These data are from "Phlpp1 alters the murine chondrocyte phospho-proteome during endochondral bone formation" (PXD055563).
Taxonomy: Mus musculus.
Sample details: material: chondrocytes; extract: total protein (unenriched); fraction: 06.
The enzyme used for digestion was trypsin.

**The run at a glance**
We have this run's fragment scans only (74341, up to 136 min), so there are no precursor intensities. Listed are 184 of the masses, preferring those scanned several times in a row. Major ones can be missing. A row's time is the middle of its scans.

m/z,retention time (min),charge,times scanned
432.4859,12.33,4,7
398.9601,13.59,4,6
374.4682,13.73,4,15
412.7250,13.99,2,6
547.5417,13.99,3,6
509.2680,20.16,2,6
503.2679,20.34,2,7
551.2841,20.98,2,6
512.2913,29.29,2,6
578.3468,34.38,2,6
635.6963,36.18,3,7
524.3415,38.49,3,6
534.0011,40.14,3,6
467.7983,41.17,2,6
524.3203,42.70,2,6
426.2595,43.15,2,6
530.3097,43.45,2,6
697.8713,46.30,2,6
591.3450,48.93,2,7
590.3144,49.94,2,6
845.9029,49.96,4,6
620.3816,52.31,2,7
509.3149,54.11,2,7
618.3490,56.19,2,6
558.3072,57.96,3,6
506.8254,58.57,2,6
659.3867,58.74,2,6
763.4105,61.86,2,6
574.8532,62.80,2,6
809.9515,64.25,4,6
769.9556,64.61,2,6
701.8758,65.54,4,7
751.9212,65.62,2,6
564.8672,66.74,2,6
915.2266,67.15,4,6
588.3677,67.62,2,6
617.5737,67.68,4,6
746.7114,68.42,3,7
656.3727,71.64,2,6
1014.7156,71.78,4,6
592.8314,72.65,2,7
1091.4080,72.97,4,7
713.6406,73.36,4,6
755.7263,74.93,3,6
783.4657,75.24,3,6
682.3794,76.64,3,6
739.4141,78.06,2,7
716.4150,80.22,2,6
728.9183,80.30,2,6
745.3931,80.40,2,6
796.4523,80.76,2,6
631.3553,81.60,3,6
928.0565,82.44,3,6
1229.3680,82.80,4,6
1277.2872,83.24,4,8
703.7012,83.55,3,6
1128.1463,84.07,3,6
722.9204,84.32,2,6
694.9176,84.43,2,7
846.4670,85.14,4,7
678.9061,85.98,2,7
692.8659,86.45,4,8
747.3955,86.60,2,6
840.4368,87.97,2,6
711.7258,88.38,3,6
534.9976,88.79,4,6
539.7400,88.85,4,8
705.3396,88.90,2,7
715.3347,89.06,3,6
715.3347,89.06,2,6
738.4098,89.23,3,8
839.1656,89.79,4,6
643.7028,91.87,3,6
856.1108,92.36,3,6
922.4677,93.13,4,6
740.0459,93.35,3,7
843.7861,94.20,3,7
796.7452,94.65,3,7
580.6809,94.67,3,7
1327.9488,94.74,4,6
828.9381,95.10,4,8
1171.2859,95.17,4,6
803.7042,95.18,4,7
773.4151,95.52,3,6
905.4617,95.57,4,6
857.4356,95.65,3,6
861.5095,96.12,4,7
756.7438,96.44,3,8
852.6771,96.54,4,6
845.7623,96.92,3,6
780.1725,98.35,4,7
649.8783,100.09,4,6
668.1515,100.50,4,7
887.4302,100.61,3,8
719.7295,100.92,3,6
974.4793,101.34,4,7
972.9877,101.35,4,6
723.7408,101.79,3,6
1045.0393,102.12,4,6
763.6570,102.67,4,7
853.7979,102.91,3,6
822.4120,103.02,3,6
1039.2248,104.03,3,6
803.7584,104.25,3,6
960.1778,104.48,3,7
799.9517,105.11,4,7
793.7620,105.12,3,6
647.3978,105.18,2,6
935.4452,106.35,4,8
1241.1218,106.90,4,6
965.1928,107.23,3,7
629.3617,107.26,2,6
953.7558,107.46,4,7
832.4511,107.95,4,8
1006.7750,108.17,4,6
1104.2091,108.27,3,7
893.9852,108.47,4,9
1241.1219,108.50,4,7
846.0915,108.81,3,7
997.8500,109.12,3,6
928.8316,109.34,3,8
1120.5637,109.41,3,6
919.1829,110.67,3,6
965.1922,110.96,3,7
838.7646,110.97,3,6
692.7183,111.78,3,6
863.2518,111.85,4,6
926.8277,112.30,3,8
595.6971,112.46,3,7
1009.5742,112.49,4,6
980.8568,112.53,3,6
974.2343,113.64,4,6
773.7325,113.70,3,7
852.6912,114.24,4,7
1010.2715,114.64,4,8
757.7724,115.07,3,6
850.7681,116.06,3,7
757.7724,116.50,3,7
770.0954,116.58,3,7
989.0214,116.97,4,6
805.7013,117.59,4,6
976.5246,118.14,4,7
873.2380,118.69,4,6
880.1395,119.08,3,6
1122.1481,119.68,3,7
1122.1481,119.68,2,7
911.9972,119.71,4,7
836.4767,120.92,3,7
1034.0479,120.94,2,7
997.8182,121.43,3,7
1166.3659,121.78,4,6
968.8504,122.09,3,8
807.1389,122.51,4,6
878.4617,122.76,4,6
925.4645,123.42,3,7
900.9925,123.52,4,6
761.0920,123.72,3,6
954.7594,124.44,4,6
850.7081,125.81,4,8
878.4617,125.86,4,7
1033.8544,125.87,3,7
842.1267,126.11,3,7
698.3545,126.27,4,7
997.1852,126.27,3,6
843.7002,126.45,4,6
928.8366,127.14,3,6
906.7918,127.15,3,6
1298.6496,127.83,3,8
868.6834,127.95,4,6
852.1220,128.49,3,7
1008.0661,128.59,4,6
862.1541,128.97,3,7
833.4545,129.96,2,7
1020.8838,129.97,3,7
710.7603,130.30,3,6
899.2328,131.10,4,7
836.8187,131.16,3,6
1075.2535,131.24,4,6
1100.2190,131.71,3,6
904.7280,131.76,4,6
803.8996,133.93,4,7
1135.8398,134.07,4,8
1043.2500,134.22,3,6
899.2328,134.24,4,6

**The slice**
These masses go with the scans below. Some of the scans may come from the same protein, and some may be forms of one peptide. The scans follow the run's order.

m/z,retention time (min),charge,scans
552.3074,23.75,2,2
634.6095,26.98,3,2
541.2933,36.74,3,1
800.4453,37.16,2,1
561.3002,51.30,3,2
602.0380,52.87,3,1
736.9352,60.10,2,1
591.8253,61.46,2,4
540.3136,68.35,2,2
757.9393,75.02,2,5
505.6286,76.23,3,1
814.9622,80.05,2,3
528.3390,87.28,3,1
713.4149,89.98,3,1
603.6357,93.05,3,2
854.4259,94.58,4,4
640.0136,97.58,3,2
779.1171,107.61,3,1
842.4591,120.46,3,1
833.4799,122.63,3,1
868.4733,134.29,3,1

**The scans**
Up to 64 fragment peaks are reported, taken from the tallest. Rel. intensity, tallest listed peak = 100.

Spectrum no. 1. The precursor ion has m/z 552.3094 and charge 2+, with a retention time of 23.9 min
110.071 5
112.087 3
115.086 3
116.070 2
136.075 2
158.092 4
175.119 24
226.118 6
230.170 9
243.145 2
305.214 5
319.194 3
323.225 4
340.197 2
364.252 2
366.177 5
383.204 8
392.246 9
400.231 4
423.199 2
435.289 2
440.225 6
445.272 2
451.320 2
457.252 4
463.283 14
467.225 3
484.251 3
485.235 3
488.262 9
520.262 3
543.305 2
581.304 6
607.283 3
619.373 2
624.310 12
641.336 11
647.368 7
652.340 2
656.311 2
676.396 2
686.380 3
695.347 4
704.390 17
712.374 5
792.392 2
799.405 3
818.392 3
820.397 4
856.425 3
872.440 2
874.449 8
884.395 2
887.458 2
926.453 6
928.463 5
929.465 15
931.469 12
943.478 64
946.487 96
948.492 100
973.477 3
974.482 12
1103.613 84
Labelled peaks:
y1	175.119
y3	400.231
y4	457.252
y6	641.336
y7	712.374
b1	392.246
b2	463.283
b4	647.368
b5	704.390
y1-17	158.092
y3-17	383.204
y4-17	440.225
y6-17	624.310
y7-17	695.347
b2-18	445.272
b5-18	686.380
a1	364.252
a2	435.289
a4	619.373
a5	676.396
precursor-18(2+)	543.305
precursor	1103.613
internal-PSGPQ	467.225
imm(R-17)	112.087
cleaved tag	305.214
Top candidate: (tmtpro)-SAPSGPQR
Confidence: 0.99
Close rivals: nothing close

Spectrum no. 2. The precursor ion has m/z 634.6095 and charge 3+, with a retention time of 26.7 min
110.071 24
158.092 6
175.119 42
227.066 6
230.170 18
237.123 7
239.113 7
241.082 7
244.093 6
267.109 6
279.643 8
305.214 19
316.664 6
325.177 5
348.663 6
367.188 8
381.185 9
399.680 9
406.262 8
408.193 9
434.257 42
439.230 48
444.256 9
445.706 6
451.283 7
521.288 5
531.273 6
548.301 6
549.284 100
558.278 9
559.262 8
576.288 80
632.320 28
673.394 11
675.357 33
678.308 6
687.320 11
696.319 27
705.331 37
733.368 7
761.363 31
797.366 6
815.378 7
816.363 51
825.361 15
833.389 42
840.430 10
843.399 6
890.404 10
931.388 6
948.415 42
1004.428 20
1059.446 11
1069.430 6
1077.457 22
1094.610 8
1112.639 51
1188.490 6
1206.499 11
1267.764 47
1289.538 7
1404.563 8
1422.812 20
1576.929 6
Labelled peaks:
y1	175.119
y3	439.230
y4	576.288
y5	705.331
y6	833.389
y7	948.415
y8	1077.457
y9	1206.499
b1	434.257
b2	549.284
b3	696.319
b4	825.361
b6	1069.430
y1-17	158.092
y4-18	558.278
y4-17	559.262
y4-18(2+)	279.643
y5-18	687.320
y6-18	815.378
y6-17	816.363
y6-18(2+)	408.193
y7-17	931.388
y8-18	1059.446
y9-18	1188.490
y10-64	1289.538
y11-64	1404.563
b2-18	531.273
b3-64	632.320
b3-18	678.308
b4-64	761.363
b5-64	890.404
a1	406.262
a2	521.288
a4	797.366
internal-HT	239.113
internal-DQ	244.093
internal-EH	267.109
imm(H)	110.071
cleaved tag	305.214
Top candidate: (tmtpro)-EDM(ox)EEDQEHTYR
Confidence: 0.99
Close rivals: nothing close

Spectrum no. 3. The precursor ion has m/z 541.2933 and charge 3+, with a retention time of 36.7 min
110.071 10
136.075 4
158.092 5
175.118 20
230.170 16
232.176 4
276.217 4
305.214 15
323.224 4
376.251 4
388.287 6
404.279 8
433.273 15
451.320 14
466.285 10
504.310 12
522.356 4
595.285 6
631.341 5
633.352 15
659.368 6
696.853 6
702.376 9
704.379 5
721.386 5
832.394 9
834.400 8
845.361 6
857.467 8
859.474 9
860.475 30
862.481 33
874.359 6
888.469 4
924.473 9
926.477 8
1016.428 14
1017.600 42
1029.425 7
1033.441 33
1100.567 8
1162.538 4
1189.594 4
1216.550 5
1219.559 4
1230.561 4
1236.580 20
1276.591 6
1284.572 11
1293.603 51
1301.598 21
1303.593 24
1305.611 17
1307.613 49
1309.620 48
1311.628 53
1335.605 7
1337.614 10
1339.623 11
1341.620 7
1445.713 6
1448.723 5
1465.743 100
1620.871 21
Labelled peaks:
y1	451.320
y2	522.356
y9	1189.594
b1	433.273
b2	504.310
b3	633.352
b4-18	702.376
cleaved tag	305.214
Top candidate: (tmtpro)-QAESASEAAK(tmtpro) plus a sodium ion in place of a proton (+21.982 Da), site not determined
Confidence: 0.40
Close rivals: nothing close

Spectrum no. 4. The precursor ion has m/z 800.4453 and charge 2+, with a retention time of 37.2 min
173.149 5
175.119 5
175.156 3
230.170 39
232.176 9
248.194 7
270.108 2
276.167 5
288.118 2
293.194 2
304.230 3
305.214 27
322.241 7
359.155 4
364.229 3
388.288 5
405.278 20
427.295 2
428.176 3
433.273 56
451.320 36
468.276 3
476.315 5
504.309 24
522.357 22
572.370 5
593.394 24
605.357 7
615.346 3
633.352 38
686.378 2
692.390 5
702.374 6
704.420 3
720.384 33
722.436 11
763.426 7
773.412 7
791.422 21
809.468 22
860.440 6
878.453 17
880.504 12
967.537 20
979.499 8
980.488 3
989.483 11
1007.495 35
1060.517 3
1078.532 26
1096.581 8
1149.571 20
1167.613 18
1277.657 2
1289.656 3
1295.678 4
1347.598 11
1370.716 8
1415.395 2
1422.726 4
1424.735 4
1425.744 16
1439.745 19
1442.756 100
Labelled peaks:
y1	451.320
y2	522.357
y3	593.394
y4	722.436
y5	809.468
y6	880.504
y7	967.537
y8	1096.581
y9	1167.613
b1	433.273
b2	504.309
b3	633.352
b4	720.384
b5	791.422
b6	878.453
b7	1007.495
b8	1078.532
b9	1149.571
y4-18	704.420
b3-18	615.346
b4-18	702.374
b5-18	773.412
b6-18	860.440
b7-18	989.483
b8-18	1060.517
a1	405.278
a2	476.315
a3	605.357
a4	692.390
a5	763.426
a7	979.499
internal-AES-18	270.108
internal-AES	288.118
internal-AESA	359.155
cleaved tag	305.214
Top candidate: (tmtpro)-QAESASEAAK(tmtpro)
Confidence: 0.99
Close rivals: nothing close

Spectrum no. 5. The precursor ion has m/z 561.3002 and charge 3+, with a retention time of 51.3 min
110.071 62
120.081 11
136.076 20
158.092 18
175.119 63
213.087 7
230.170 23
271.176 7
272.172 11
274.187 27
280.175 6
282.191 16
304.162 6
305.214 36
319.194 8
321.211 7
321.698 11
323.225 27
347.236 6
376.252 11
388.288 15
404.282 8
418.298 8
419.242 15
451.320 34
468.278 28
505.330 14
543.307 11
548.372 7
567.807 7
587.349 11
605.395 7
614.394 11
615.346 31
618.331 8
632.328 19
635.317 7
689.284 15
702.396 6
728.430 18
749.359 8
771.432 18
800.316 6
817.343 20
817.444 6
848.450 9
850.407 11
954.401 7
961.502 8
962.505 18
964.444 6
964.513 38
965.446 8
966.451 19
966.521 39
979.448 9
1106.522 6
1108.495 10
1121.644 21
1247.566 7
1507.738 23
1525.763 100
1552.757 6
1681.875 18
Labelled peaks:
y1	175.119
y3	419.242
y5	635.317
y6	749.359
y7	850.407
y8	979.448
y9	1108.495
b1	418.298
b7(2+)	567.807
b8(2+)	632.328
y1-17	158.092
y2-17	271.176
y10-17	1247.566
precursor	1681.875
cleaved tag	305.214
Top candidate: (tmtpro)-LREETNSEMLR
Confidence: 0.99
Close rivals: nothing close

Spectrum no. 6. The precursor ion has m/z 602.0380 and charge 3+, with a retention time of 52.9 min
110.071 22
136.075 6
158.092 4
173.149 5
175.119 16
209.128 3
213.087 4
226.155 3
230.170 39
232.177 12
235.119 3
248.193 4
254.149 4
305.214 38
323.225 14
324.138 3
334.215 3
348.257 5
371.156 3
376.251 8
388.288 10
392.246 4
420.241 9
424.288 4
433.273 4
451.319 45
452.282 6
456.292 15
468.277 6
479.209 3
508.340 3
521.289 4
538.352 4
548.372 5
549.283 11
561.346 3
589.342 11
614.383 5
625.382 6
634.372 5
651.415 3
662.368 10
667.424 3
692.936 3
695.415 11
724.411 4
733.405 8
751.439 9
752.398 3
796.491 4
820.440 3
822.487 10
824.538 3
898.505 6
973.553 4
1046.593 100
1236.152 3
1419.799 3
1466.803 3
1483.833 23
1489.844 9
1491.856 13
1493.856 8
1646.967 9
Labelled peaks:
y1	451.319
y7(2+)	692.936
b1	420.241
b2	549.283
b3	662.368
b4	733.405
b5	820.440
a1	392.246
a2	521.289
a3	634.372
cleaved tag	305.214
Top candidate: (tmtpro)-DELASTK(tmtpro)K(tmtpro)
Confidence: 0.98
Close rivals: nothing close

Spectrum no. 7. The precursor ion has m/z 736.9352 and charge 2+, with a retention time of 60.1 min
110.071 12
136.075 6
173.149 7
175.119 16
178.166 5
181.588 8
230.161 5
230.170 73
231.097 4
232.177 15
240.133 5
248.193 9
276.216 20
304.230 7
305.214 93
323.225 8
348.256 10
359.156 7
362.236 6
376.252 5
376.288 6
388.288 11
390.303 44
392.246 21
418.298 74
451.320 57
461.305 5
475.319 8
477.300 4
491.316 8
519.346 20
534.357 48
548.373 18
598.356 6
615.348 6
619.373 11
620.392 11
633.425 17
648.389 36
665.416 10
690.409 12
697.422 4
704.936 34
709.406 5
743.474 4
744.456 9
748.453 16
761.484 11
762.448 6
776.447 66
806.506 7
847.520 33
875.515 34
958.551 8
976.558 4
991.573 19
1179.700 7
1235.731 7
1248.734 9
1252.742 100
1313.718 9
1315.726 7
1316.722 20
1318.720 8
Labelled peaks:
y1	451.320
y2	598.356
y3	697.422
b1	418.298
b2	519.346
b3	648.389
b4	776.447
b5	875.515
y2-64	534.357
y3-64	633.425
y4-64	761.484
y6-64	991.573
b6-64	958.551
a1	390.303
a3	620.392
a4	748.453
a5	847.520
precursor-64(2+)	704.936
internal-TEQ	359.156
cleaved tag	305.214
Top candidate: (tmtpro)-ITEQVM(ox)K(tmtpro)
Confidence: 0.99
Close rivals: nothing close

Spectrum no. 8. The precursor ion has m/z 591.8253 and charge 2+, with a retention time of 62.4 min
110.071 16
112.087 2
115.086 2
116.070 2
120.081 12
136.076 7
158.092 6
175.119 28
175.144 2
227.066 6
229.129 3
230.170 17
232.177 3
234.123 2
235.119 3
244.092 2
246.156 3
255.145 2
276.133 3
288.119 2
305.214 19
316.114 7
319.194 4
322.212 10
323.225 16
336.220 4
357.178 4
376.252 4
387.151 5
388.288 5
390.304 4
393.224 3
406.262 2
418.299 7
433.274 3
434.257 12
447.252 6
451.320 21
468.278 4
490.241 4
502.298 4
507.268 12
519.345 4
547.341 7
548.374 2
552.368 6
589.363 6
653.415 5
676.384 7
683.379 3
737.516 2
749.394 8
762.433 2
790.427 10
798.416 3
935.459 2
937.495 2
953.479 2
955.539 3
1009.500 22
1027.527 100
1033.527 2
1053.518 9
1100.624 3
Labelled peaks:
y1	175.119
y2	246.156
y3	393.224
y4	507.268
y6	749.394
b1	434.257
b2	547.341
b3	676.384
b4	790.427
b5	937.495
y1-17	158.092
y2-17	229.129
y4-17	490.241
a1	406.262
a2	519.345
a4	762.433
internal-IEN	357.178
imm(R-17)	112.087
imm(F)	120.081
cleaved tag	305.214
Top candidate: (tmtpro)-EIENFAR
Confidence: 0.99
Close rivals: nothing close

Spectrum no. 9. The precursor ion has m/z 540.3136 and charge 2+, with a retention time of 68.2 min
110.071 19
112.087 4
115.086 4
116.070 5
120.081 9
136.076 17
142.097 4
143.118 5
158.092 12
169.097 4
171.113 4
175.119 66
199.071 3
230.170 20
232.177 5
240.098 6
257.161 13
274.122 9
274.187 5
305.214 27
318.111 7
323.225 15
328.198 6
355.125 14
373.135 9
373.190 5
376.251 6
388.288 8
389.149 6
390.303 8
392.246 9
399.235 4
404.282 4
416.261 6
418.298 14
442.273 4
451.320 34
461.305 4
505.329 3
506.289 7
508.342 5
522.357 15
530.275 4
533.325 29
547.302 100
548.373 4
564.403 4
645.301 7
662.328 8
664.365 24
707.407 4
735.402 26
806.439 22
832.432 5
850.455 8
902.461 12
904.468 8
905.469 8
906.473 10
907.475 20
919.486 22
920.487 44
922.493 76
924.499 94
Labelled peaks:
y1	175.119
y2	274.187
y4	416.261
y5	547.302
y6	662.328
b1	418.298
b2	533.325
b3	664.365
b4	735.402
b5	806.439
y1-17	158.092
y2-17	257.161
y3-17	328.198
y4-17	399.235
y5-17	530.275
y6-17	645.301
a1	390.303
a2	505.329
a4	707.407
internal-MAA	274.122
internal-DMA	318.111
internal-MAAV	373.190
internal-DMAA	389.149
imm(R-17)	112.087
cleaved tag	305.214
Top candidate: (tmtpro)-LDMAAVR
Confidence: 0.99
Close rivals: nothing close

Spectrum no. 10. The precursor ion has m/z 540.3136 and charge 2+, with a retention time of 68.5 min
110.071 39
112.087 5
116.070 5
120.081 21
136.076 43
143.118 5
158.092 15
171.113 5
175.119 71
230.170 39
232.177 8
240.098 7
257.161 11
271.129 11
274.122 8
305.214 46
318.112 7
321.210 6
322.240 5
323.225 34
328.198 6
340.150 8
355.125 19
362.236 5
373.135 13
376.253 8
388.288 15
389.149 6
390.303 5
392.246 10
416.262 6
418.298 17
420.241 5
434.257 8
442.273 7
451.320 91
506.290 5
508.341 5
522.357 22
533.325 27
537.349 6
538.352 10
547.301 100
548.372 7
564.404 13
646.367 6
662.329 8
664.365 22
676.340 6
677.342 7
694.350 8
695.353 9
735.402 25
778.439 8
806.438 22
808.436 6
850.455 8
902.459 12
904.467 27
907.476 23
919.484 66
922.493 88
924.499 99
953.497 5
Same precursor as scan 9 and at about the same time. Recurring here: that scan's b2, b3, b4, b5, y1, y4, y5 and y6.
Labelled peaks:
y1	175.119
y4	416.262
y5	547.301
y6	662.329
b1	418.298
b2	533.325
b3	664.365
b4	735.402
b5	806.438
y1-17	158.092
y2-17	257.161
y3-17	328.198
a1	390.303
a5	778.439
internal-MAA	274.122
internal-DMA	318.112
internal-DMAA	389.149
imm(R-17)	112.087
cleaved tag	305.214
Top candidate: (tmtpro)-LDMAAVR
Confidence: 0.99
Close rivals: nothing close

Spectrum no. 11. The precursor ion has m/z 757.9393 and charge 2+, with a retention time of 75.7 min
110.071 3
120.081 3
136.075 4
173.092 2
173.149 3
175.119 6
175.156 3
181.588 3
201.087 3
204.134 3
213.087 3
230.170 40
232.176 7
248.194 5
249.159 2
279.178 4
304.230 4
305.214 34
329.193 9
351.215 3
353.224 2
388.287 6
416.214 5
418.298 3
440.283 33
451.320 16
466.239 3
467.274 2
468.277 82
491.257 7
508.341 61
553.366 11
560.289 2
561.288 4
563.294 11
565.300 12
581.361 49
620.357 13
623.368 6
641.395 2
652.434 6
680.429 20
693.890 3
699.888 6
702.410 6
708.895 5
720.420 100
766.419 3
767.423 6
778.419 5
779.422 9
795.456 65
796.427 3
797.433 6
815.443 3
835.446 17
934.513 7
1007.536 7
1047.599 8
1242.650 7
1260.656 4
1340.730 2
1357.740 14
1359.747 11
Labelled peaks:
y1	451.320
y2	508.341
y3	623.368
y4	720.420
y5	835.446
y6	934.513
y7	1047.599
b1	468.277
b2	581.361
b3	680.429
b4	795.456
b6	1007.536
y4-18	702.410
a1	440.283
a2	553.366
a3	652.434
internal-DP	213.087
imm(Y)	136.075
cleaved tag	305.214
Top candidate: (tmtpro)-YLVDPDGK(tmtpro)
Confidence: 0.99
Close rivals: nothing close

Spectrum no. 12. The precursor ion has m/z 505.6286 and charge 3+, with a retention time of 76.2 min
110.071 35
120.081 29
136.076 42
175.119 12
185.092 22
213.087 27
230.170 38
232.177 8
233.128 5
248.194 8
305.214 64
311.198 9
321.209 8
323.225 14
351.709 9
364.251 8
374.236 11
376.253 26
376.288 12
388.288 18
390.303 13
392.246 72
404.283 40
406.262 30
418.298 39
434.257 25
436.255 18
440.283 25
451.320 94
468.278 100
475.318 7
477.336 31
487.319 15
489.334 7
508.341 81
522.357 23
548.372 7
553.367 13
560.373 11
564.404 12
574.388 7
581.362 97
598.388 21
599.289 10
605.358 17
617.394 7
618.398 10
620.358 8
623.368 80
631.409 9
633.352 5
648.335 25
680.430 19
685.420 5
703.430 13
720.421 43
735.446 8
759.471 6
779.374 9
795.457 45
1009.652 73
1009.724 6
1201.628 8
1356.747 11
The same neutral mass as scan 11, in a different charge state. Shared peaks include that scan's b1, b2, b3, b4, y1, y2, y3 and y4.
Labelled peaks:
y1	451.320
y2	508.341
y3	623.368
y4	720.421
b1	468.278
b2	581.362
b3	680.430
b4	795.457
y3-18	605.358
y4-18(2+)	351.709
a1	440.283
a2	553.367
internal-DP-28	185.092
internal-DP	213.087
imm(Y)	136.076
cleaved tag	305.214
Top candidate: (tmtpro)-YLVDPDGK(tmtpro)
Confidence: 0.99
Close rivals: nothing close

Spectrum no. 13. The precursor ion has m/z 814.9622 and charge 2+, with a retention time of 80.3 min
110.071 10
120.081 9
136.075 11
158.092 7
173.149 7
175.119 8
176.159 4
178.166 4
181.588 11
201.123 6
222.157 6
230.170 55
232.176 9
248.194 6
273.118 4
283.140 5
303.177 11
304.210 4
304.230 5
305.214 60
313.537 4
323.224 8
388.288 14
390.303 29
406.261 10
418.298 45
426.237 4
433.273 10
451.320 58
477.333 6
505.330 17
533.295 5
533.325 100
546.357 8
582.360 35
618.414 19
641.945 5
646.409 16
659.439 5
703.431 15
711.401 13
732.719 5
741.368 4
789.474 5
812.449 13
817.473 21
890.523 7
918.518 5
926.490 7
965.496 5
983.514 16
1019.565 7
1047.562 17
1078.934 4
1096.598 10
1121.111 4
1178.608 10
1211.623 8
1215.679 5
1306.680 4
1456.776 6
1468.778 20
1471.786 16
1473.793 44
Labelled peaks:
y1	451.320
y2	582.360
y3	711.401
y4	812.449
y5	926.490
y6	983.514
y7	1096.598
y8	1211.623
b1	418.298
b2	533.325
b3	646.409
b4	703.431
b5	817.473
b6	918.518
b7	1047.562
b8	1178.608
y6-18	965.496
a1	390.303
a2	505.330
a3	618.414
a5	789.474
a6	890.523
a7	1019.565
internal-GNT	273.118
cleaved tag	305.214
Top candidate: (tmtpro)-LDIGNTEMK(tmtpro)
Confidence: 0.99
Close rivals: nothing close

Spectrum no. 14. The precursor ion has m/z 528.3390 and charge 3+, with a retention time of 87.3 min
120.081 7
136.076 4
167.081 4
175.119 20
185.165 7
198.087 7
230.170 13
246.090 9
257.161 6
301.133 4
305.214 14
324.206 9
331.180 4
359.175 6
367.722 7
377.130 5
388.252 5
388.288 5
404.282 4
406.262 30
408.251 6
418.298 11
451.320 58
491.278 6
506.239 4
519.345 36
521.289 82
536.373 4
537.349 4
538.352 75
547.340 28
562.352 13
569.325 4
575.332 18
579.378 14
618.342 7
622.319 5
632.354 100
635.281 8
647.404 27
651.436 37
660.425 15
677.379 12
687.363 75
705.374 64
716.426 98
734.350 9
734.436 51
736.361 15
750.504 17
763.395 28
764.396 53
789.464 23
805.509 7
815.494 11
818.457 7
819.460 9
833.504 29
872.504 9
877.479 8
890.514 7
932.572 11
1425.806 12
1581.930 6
Labelled peaks:
y1	451.320
y2	538.352
y3	651.436
y4	750.504
b1	406.262
b2	519.345
b3	647.404
b4	734.436
b5	833.504
b6	932.572
b4-18	716.426
b5-18	815.494
a5	805.509
cleaved tag	305.214
Top candidate: (tmtpro)-TLQSVVLSK(tmtpro)
Confidence: 0.99
Close rivals: nothing close

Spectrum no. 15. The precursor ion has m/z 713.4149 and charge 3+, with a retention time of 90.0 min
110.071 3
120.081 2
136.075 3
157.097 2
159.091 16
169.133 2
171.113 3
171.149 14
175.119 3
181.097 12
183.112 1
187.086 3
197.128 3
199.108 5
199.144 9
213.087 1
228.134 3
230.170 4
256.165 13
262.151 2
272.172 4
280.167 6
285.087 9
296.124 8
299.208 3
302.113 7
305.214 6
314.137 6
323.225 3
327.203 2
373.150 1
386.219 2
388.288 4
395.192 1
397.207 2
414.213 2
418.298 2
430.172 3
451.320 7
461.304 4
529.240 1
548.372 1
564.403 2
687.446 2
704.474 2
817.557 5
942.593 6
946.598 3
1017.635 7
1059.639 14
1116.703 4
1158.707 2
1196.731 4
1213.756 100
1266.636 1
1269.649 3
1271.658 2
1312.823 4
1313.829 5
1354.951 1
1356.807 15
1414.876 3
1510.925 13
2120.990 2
Labelled peaks:
y1	175.119
y2	272.172
y3	704.474
y4	817.557
y5	946.598
y6	1017.635
y7	1116.703
y8	1213.756
y9	1312.823
y11	1510.925
b2	199.144
b3	256.165
b4	327.203
y3-17	687.446
y8-17	1196.731
a2	171.149
a4	299.208
internal-VG	157.097
internal-VP-28	169.133
internal-VA	171.113
internal-PT-18	181.097
internal-VP	197.128
internal-PT	199.108
internal-DP	213.087
internal-VGA	228.134
internal-DPT-18	296.124
internal-WD	302.113
internal-DPT	314.137
internal-AWD	373.150
internal-PVAE	397.207
internal-VGAW	414.213
internal-GAWD	430.172
internal-PVAEIK(tmtpro)	942.593
imm(W)	159.091
cleaved tag	305.214
y9+i	1313.829
Top candidate: VVGAWDPTVPVAEIK(tmtpro)PR
Confidence: 0.99
Close rivals: nothing close

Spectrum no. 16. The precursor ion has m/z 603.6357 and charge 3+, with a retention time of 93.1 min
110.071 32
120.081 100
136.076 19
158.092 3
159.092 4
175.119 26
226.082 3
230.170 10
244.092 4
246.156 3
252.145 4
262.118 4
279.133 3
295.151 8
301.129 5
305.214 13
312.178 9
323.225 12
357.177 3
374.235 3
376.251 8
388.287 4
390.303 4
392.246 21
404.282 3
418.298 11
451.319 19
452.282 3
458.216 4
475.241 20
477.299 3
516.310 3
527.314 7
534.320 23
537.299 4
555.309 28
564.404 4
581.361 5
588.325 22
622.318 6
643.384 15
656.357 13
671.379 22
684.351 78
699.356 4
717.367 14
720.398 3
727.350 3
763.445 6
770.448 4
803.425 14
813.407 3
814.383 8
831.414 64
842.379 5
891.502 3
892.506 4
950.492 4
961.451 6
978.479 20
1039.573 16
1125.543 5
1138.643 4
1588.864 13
Labelled peaks:
y1	175.119
y2	312.178
y3	475.241
y4	588.325
y5	717.367
y8	1125.543
b1	392.246
b2	555.309
b3	684.351
b4	831.414
b5	978.479
y1-17	158.092
y2-17	295.151
y3-17	458.216
y5-18	699.356
y6-17	814.383
y7-17	961.451
b2-18	537.299
b4-18	813.407
a2	527.314
a3	656.357
a4	803.425
a5	950.492
internal-NE-18	226.082
internal-NE	244.092
internal-FN	262.118
internal-YH	301.129
internal-NEL	357.177
imm(H)	110.071
imm(F)	120.081
imm(Y)	136.076
cleaved tag	305.214
Top candidate: (tmtpro)-SYEFFNELYHR
Confidence: 0.99
Close rivals: nothing close

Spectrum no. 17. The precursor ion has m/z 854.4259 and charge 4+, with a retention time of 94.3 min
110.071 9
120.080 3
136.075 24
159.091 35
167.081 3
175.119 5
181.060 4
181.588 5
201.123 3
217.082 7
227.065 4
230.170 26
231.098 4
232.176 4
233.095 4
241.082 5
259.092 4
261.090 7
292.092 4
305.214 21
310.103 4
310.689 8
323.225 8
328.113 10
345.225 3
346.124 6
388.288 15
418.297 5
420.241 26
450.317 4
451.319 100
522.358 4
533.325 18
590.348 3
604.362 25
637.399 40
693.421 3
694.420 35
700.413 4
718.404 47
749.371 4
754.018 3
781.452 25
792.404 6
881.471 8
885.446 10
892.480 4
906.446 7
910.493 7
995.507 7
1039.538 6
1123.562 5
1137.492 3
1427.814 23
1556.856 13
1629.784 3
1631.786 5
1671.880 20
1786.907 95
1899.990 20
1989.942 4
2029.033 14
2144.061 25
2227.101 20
Labelled peaks:
y1	451.319
y2	637.399
y3	694.420
y4	781.452
y5	910.493
y6	1039.538
b1	420.241
b2	533.325
b3	604.362
b4	718.404
b5	881.471
b6	995.507
b7	1427.814
b8	1556.856
b9	1671.880
b10	1786.907
b11	1899.990
b12	2029.033
b13	2144.061
y2-17(2+)	310.689
y5-18	892.480
b10-17(2+)	885.446
b14-18	2227.101
internal-DT	217.082
internal-EE-28	231.098
internal-TM	233.095
internal-EE-18	241.082
internal-EE	259.092
internal-ME	261.090
internal-EDT-18	328.113
internal-EDT	346.124
internal-K(tmtpro)EDD	792.404
imm(Y)	136.075
imm(W)	159.091
cleaved tag	305.214
Top candidate: (tmtpro)-DIANYNK(tmtpro)EDDIEDTMEESGWK(tmtpro)
Confidence: 0.99
Close rivals: nothing close

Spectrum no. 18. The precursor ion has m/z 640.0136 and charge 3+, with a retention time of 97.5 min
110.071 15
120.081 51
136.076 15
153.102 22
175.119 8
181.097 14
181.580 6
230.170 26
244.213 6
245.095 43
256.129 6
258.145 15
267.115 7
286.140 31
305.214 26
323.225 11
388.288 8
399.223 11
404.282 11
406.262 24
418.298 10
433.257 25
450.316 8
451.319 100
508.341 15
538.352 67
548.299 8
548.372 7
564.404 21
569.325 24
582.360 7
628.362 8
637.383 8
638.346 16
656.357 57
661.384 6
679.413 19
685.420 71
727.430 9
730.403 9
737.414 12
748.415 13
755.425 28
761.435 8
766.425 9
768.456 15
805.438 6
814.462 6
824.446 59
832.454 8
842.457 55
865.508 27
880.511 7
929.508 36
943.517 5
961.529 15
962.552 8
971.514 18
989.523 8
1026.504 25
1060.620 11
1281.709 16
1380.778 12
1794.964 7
Labelled peaks:
y1	451.319
y2	538.352
y3	685.420
y4	832.454
y5	929.508
b1	406.262
b2	569.325
b3	656.357
b4	755.425
b5	842.457
b6	989.523
y4-64	768.456
y5-64	865.508
b3-18	638.346
b4-18	737.414
b5-18	824.446
b6-18	971.514
a3	628.362
a4	727.430
a5	814.462
a6	961.529
internal-PM(ox)	245.095
imm(F)	120.081
imm(Y)	136.076
cleaved tag	305.214
Top candidate: (tmtpro)-TYSVSFPM(ox)FSK(tmtpro)
Confidence: 0.99
Close rivals: nothing close

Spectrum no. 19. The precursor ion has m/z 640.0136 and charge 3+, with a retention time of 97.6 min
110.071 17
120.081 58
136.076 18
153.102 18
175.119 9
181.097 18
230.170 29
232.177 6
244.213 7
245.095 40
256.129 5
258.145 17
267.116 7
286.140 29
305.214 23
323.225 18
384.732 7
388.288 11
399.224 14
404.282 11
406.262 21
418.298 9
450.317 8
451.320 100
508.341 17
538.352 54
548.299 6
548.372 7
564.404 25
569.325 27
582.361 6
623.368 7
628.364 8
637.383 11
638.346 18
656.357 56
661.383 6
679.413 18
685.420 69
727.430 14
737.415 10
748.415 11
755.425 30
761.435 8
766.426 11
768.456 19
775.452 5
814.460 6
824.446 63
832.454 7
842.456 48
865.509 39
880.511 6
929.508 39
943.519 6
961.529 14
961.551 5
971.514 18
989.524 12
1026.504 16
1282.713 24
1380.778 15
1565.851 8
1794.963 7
The same precursor as scan 18 and at about the same time. The peaks in common include scan 18's b4, b5, b6, y1, y2, y3, y4 and y5.
Labelled peaks:
y1	451.320
y2	538.352
y3	685.420
y4	832.454
y5	929.508
b1	406.262
b2	569.325
b3	656.357
b4	755.425
b5	842.456
b6	989.524
y4-64	768.456
y5-64	865.509
b3-18	638.346
b4-18	737.415
b5-18	824.446
b6-18	971.514
a3	628.364
a4	727.430
a5	814.460
a6	961.529
internal-PM(ox)	245.095
imm(F)	120.081
imm(Y)	136.076
cleaved tag	305.214
Top candidate: (tmtpro)-TYSVSFPM(ox)FSK(tmtpro)
Confidence: 0.99
Close rivals: nothing close

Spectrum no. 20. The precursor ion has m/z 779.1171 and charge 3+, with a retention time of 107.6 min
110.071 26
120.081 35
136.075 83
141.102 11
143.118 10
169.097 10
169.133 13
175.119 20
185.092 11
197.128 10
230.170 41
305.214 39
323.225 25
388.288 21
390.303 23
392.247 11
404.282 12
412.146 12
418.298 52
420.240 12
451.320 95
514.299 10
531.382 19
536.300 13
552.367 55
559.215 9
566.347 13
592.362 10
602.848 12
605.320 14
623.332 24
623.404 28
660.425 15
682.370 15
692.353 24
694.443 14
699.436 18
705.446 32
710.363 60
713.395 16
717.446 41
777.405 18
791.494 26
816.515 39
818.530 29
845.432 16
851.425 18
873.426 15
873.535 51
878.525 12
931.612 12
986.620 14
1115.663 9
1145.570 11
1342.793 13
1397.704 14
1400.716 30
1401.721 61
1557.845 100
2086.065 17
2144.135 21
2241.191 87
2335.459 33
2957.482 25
Labelled peaks:
y1	451.320
y2	552.367
y3	623.404
y4	694.443
y5	791.494
y6	878.525
b1	418.298
b2	531.382
b3	660.425
b4	717.446
b5	816.515
b6	873.535
b7	986.620
b8	1115.663
b10	1342.793
b4-18	699.436
a1	390.303
cleaved tag	305.214
Top candidate: (tmtpro)-LLEGVGLENLDSPAATK(tmtpro)
Confidence: 0.99
Close rivals: nothing close

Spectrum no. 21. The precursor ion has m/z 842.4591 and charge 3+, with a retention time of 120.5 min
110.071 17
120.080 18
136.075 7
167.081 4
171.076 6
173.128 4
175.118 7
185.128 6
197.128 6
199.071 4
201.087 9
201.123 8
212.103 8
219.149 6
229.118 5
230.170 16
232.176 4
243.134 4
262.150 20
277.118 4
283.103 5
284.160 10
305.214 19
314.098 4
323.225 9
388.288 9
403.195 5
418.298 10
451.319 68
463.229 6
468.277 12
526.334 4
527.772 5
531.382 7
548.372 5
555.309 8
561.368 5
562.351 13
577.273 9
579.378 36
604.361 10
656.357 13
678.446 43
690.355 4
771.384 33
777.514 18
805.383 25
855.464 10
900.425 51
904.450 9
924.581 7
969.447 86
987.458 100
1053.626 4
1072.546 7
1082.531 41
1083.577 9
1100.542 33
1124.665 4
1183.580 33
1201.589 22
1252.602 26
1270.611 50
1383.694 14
Labelled peaks:
y1	451.319
y2	579.378
y3	678.446
y4	777.514
y5	924.581
y6	1053.626
y7	1124.665
b1	468.277
b2	555.309
b3	656.357
b4	771.384
b5	900.425
b6	987.458
b7	1100.542
b8	1201.589
y2-18	561.368
y2-17	562.351
b6-18	969.447
b7-18	1082.531
b8-18	1183.580
b9-18	1270.611
b10-18	1383.694
a7	1072.546
internal-SI-28	173.128
internal-LA	185.128
internal-AE	201.087
internal-SI	201.123
internal-EF	277.118
imm(F)	120.080
imm(Y)	136.075
cleaved tag	305.214
Top candidate: (tmtpro)-YSTDESITSLAEFVVQK(tmtpro)
Confidence: 0.99
Close rivals: nothing close

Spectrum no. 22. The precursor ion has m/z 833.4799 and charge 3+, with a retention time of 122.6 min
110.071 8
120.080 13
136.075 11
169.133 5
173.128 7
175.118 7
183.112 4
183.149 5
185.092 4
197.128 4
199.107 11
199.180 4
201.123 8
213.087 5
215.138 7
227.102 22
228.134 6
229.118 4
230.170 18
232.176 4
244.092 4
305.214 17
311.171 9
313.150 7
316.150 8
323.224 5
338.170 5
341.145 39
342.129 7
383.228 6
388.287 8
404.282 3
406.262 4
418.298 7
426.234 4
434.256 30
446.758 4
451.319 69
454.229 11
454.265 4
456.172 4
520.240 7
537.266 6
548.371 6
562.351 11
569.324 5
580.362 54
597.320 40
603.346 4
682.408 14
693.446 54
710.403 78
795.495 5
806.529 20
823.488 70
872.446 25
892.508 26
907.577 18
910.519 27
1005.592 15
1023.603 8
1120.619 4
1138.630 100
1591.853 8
Labelled peaks:
y1	451.319
y2	580.362
y3	693.446
y4	806.529
y5	907.577
b1	434.256
b2	597.320
b3	710.403
b4	823.488
b5	910.519
b6	1023.603
b7	1138.630
b11	1591.853
y2-18	562.351
b5-18	892.508
b6-18	1005.592
b7-18	1120.619
a1	406.262
a2	569.324
a3	682.408
a4	795.495
internal-IS-28	173.128
internal-IS-18	183.112
internal-DP-28	185.092
internal-LT-18	197.128
internal-PE-28	199.107
internal-IS	201.123
internal-DP	213.087
internal-LT	215.138
internal-PE	227.102
internal-NL	228.134
internal-LD	229.118
internal-EN	244.092
internal-SLD	316.150
internal-PEN	341.145
internal-DPE	342.129
internal-PENL	454.229
internal-DPEN	456.172
imm(Y)	136.075
cleaved tag	305.214
Top candidate: (tmtpro)-EYLISLDPENLTLLEK(tmtpro)
Confidence: 0.99
Close rivals: nothing close

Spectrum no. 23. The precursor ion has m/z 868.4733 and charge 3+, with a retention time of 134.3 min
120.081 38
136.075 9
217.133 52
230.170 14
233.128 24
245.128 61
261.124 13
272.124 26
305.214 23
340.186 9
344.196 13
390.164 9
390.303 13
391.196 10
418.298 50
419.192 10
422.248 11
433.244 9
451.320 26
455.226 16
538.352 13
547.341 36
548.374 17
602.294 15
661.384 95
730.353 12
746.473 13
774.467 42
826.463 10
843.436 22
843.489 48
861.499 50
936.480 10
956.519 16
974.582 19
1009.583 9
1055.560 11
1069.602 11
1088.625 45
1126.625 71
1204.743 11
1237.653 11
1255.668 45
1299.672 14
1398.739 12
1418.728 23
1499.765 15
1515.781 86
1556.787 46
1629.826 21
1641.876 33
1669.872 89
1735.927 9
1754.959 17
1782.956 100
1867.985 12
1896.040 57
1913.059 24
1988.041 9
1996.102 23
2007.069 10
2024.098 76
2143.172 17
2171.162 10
Labelled peaks:
y4	433.244
y11	1255.668
y12	1418.728
y13	1515.781
y14	1629.826
b1	418.298
b2	547.341
b3	661.384
b4	774.467
b5	861.499
b6	974.582
b7	1088.625
b10	1499.765
b11	1556.787
b12	1669.872
b13	1782.956
b14	1896.040
b15	2024.098
b16	2171.162
y11-18	1237.653
b5-18	843.489
b15-17	2007.069
a1	390.303
a4	746.473
a12	1641.876
a13	1754.959
a15	1996.102
a16	2143.172
internal-FP-28	217.133
internal-PY-28	233.128
internal-FP	245.128
internal-PY	261.124
internal-PFV	344.196
imm(F)	120.081
imm(Y)	136.075
cleaved tag	305.214
Top candidate: (tmtpro)-LENLSLNPYEGLLLQFPFVA with a sodium ion in place of a proton (+21.982 Da) (unlocalised)
Confidence: 0.90
Close rivals: nothing close

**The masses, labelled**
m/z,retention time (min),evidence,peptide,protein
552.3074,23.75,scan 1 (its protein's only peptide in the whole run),(tmtpro)-SAPSGPQR,Bloc1s4 (rests on one peptide)
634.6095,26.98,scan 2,(tmtpro)-EDM(ox)EEDQEHTYR,Tm9sf4
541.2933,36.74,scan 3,"(tmtpro)-QAESASEAAK(tmtpro), carrying a sodium ion in place of a proton (+21.982 Da) at an undetermined site (only a guess)","Bcap31, if the peptide is right"
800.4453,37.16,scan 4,(tmtpro)-QAESASEAAK(tmtpro),Bcap31
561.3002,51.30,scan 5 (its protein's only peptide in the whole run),(tmtpro)-LREETNSEMLR,Gramd4 (rests on one peptide)
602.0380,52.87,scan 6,(tmtpro)-DELASTK(tmtpro)K(tmtpro),Bcap31
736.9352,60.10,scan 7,(tmtpro)-ITEQVM(ox)K(tmtpro),Gpx7
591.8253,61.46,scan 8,(tmtpro)-EIENFAR,Gpx7
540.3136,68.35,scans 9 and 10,(tmtpro)-LDMAAVR,Msh2
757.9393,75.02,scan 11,(tmtpro)-YLVDPDGK(tmtpro),Gpx7
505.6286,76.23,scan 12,(tmtpro)-YLVDPDGK(tmtpro),Gpx7
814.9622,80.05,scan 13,(tmtpro)-LDIGNTEMK(tmtpro),Bcap31
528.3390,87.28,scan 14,(tmtpro)-TLQSVVLSK(tmtpro),Msh2
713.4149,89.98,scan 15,VVGAWDPTVPVAEIK(tmtpro)PR,Gpx7
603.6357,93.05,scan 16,(tmtpro)-SYEFFNELYHR,Dnajc13
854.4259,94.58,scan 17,(tmtpro)-DIANYNK(tmtpro)EDDIEDTMEESGWK(tmtpro),Tm9sf4
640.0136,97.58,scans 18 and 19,(tmtpro)-TYSVSFPM(ox)FSK(tmtpro),Gpx7
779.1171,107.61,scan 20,(tmtpro)-LLEGVGLENLDSPAATK(tmtpro),Dnajc13
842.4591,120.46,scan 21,(tmtpro)-YSTDESITSLAEFVVQK(tmtpro),Dnajc13
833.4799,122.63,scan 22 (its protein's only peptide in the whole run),(tmtpro)-EYLISLDPENLTLLEK(tmtpro),Crot (rests on one peptide)
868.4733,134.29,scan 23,"(tmtpro)-LENLSLNPYEGLLLQFPFVA, carrying a sodium ion in place of a proton (+21.982 Da) at an undetermined site",Slc3a2

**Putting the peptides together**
- Scans 2 and 17: 2 peptides of Transmembrane 9 superfamily member 4 (Tm9sf4, Q8BH24). These scans cover residues 193-204 and 309-329 of its 643 residues.
- Scans 4, 6 and 13: 3 peptides of B-cell receptor-associated protein 31 (Bcap31, Q61335). These scans cover residues 139-148, 168-176 and 192-199 of its 245 residues. Scan 3 may belong here too.
- Scans 7, 8, 11, 12, 15, 18 and 19: 5 peptides of Glutathione peroxidase 7 (Gpx7, Q99LJ6). These scans cover residues 98-104, 106-116 and 146-177 of its 186 residues.
- Scans 9, 10 and 14: 2 peptides of DNA mismatch repair protein Msh2 (Msh2, P43247). These scans cover residues 74-82 and 302-308 of its 935 residues.
- Scans 16, 20 and 21: 3 peptides of DnaJ heat shock protein family (Hsp40) member C13 (Dnajc13, D4AFX7). These scans cover residues 226-242, 855-865 and 2145-2161 of its 2248 residues.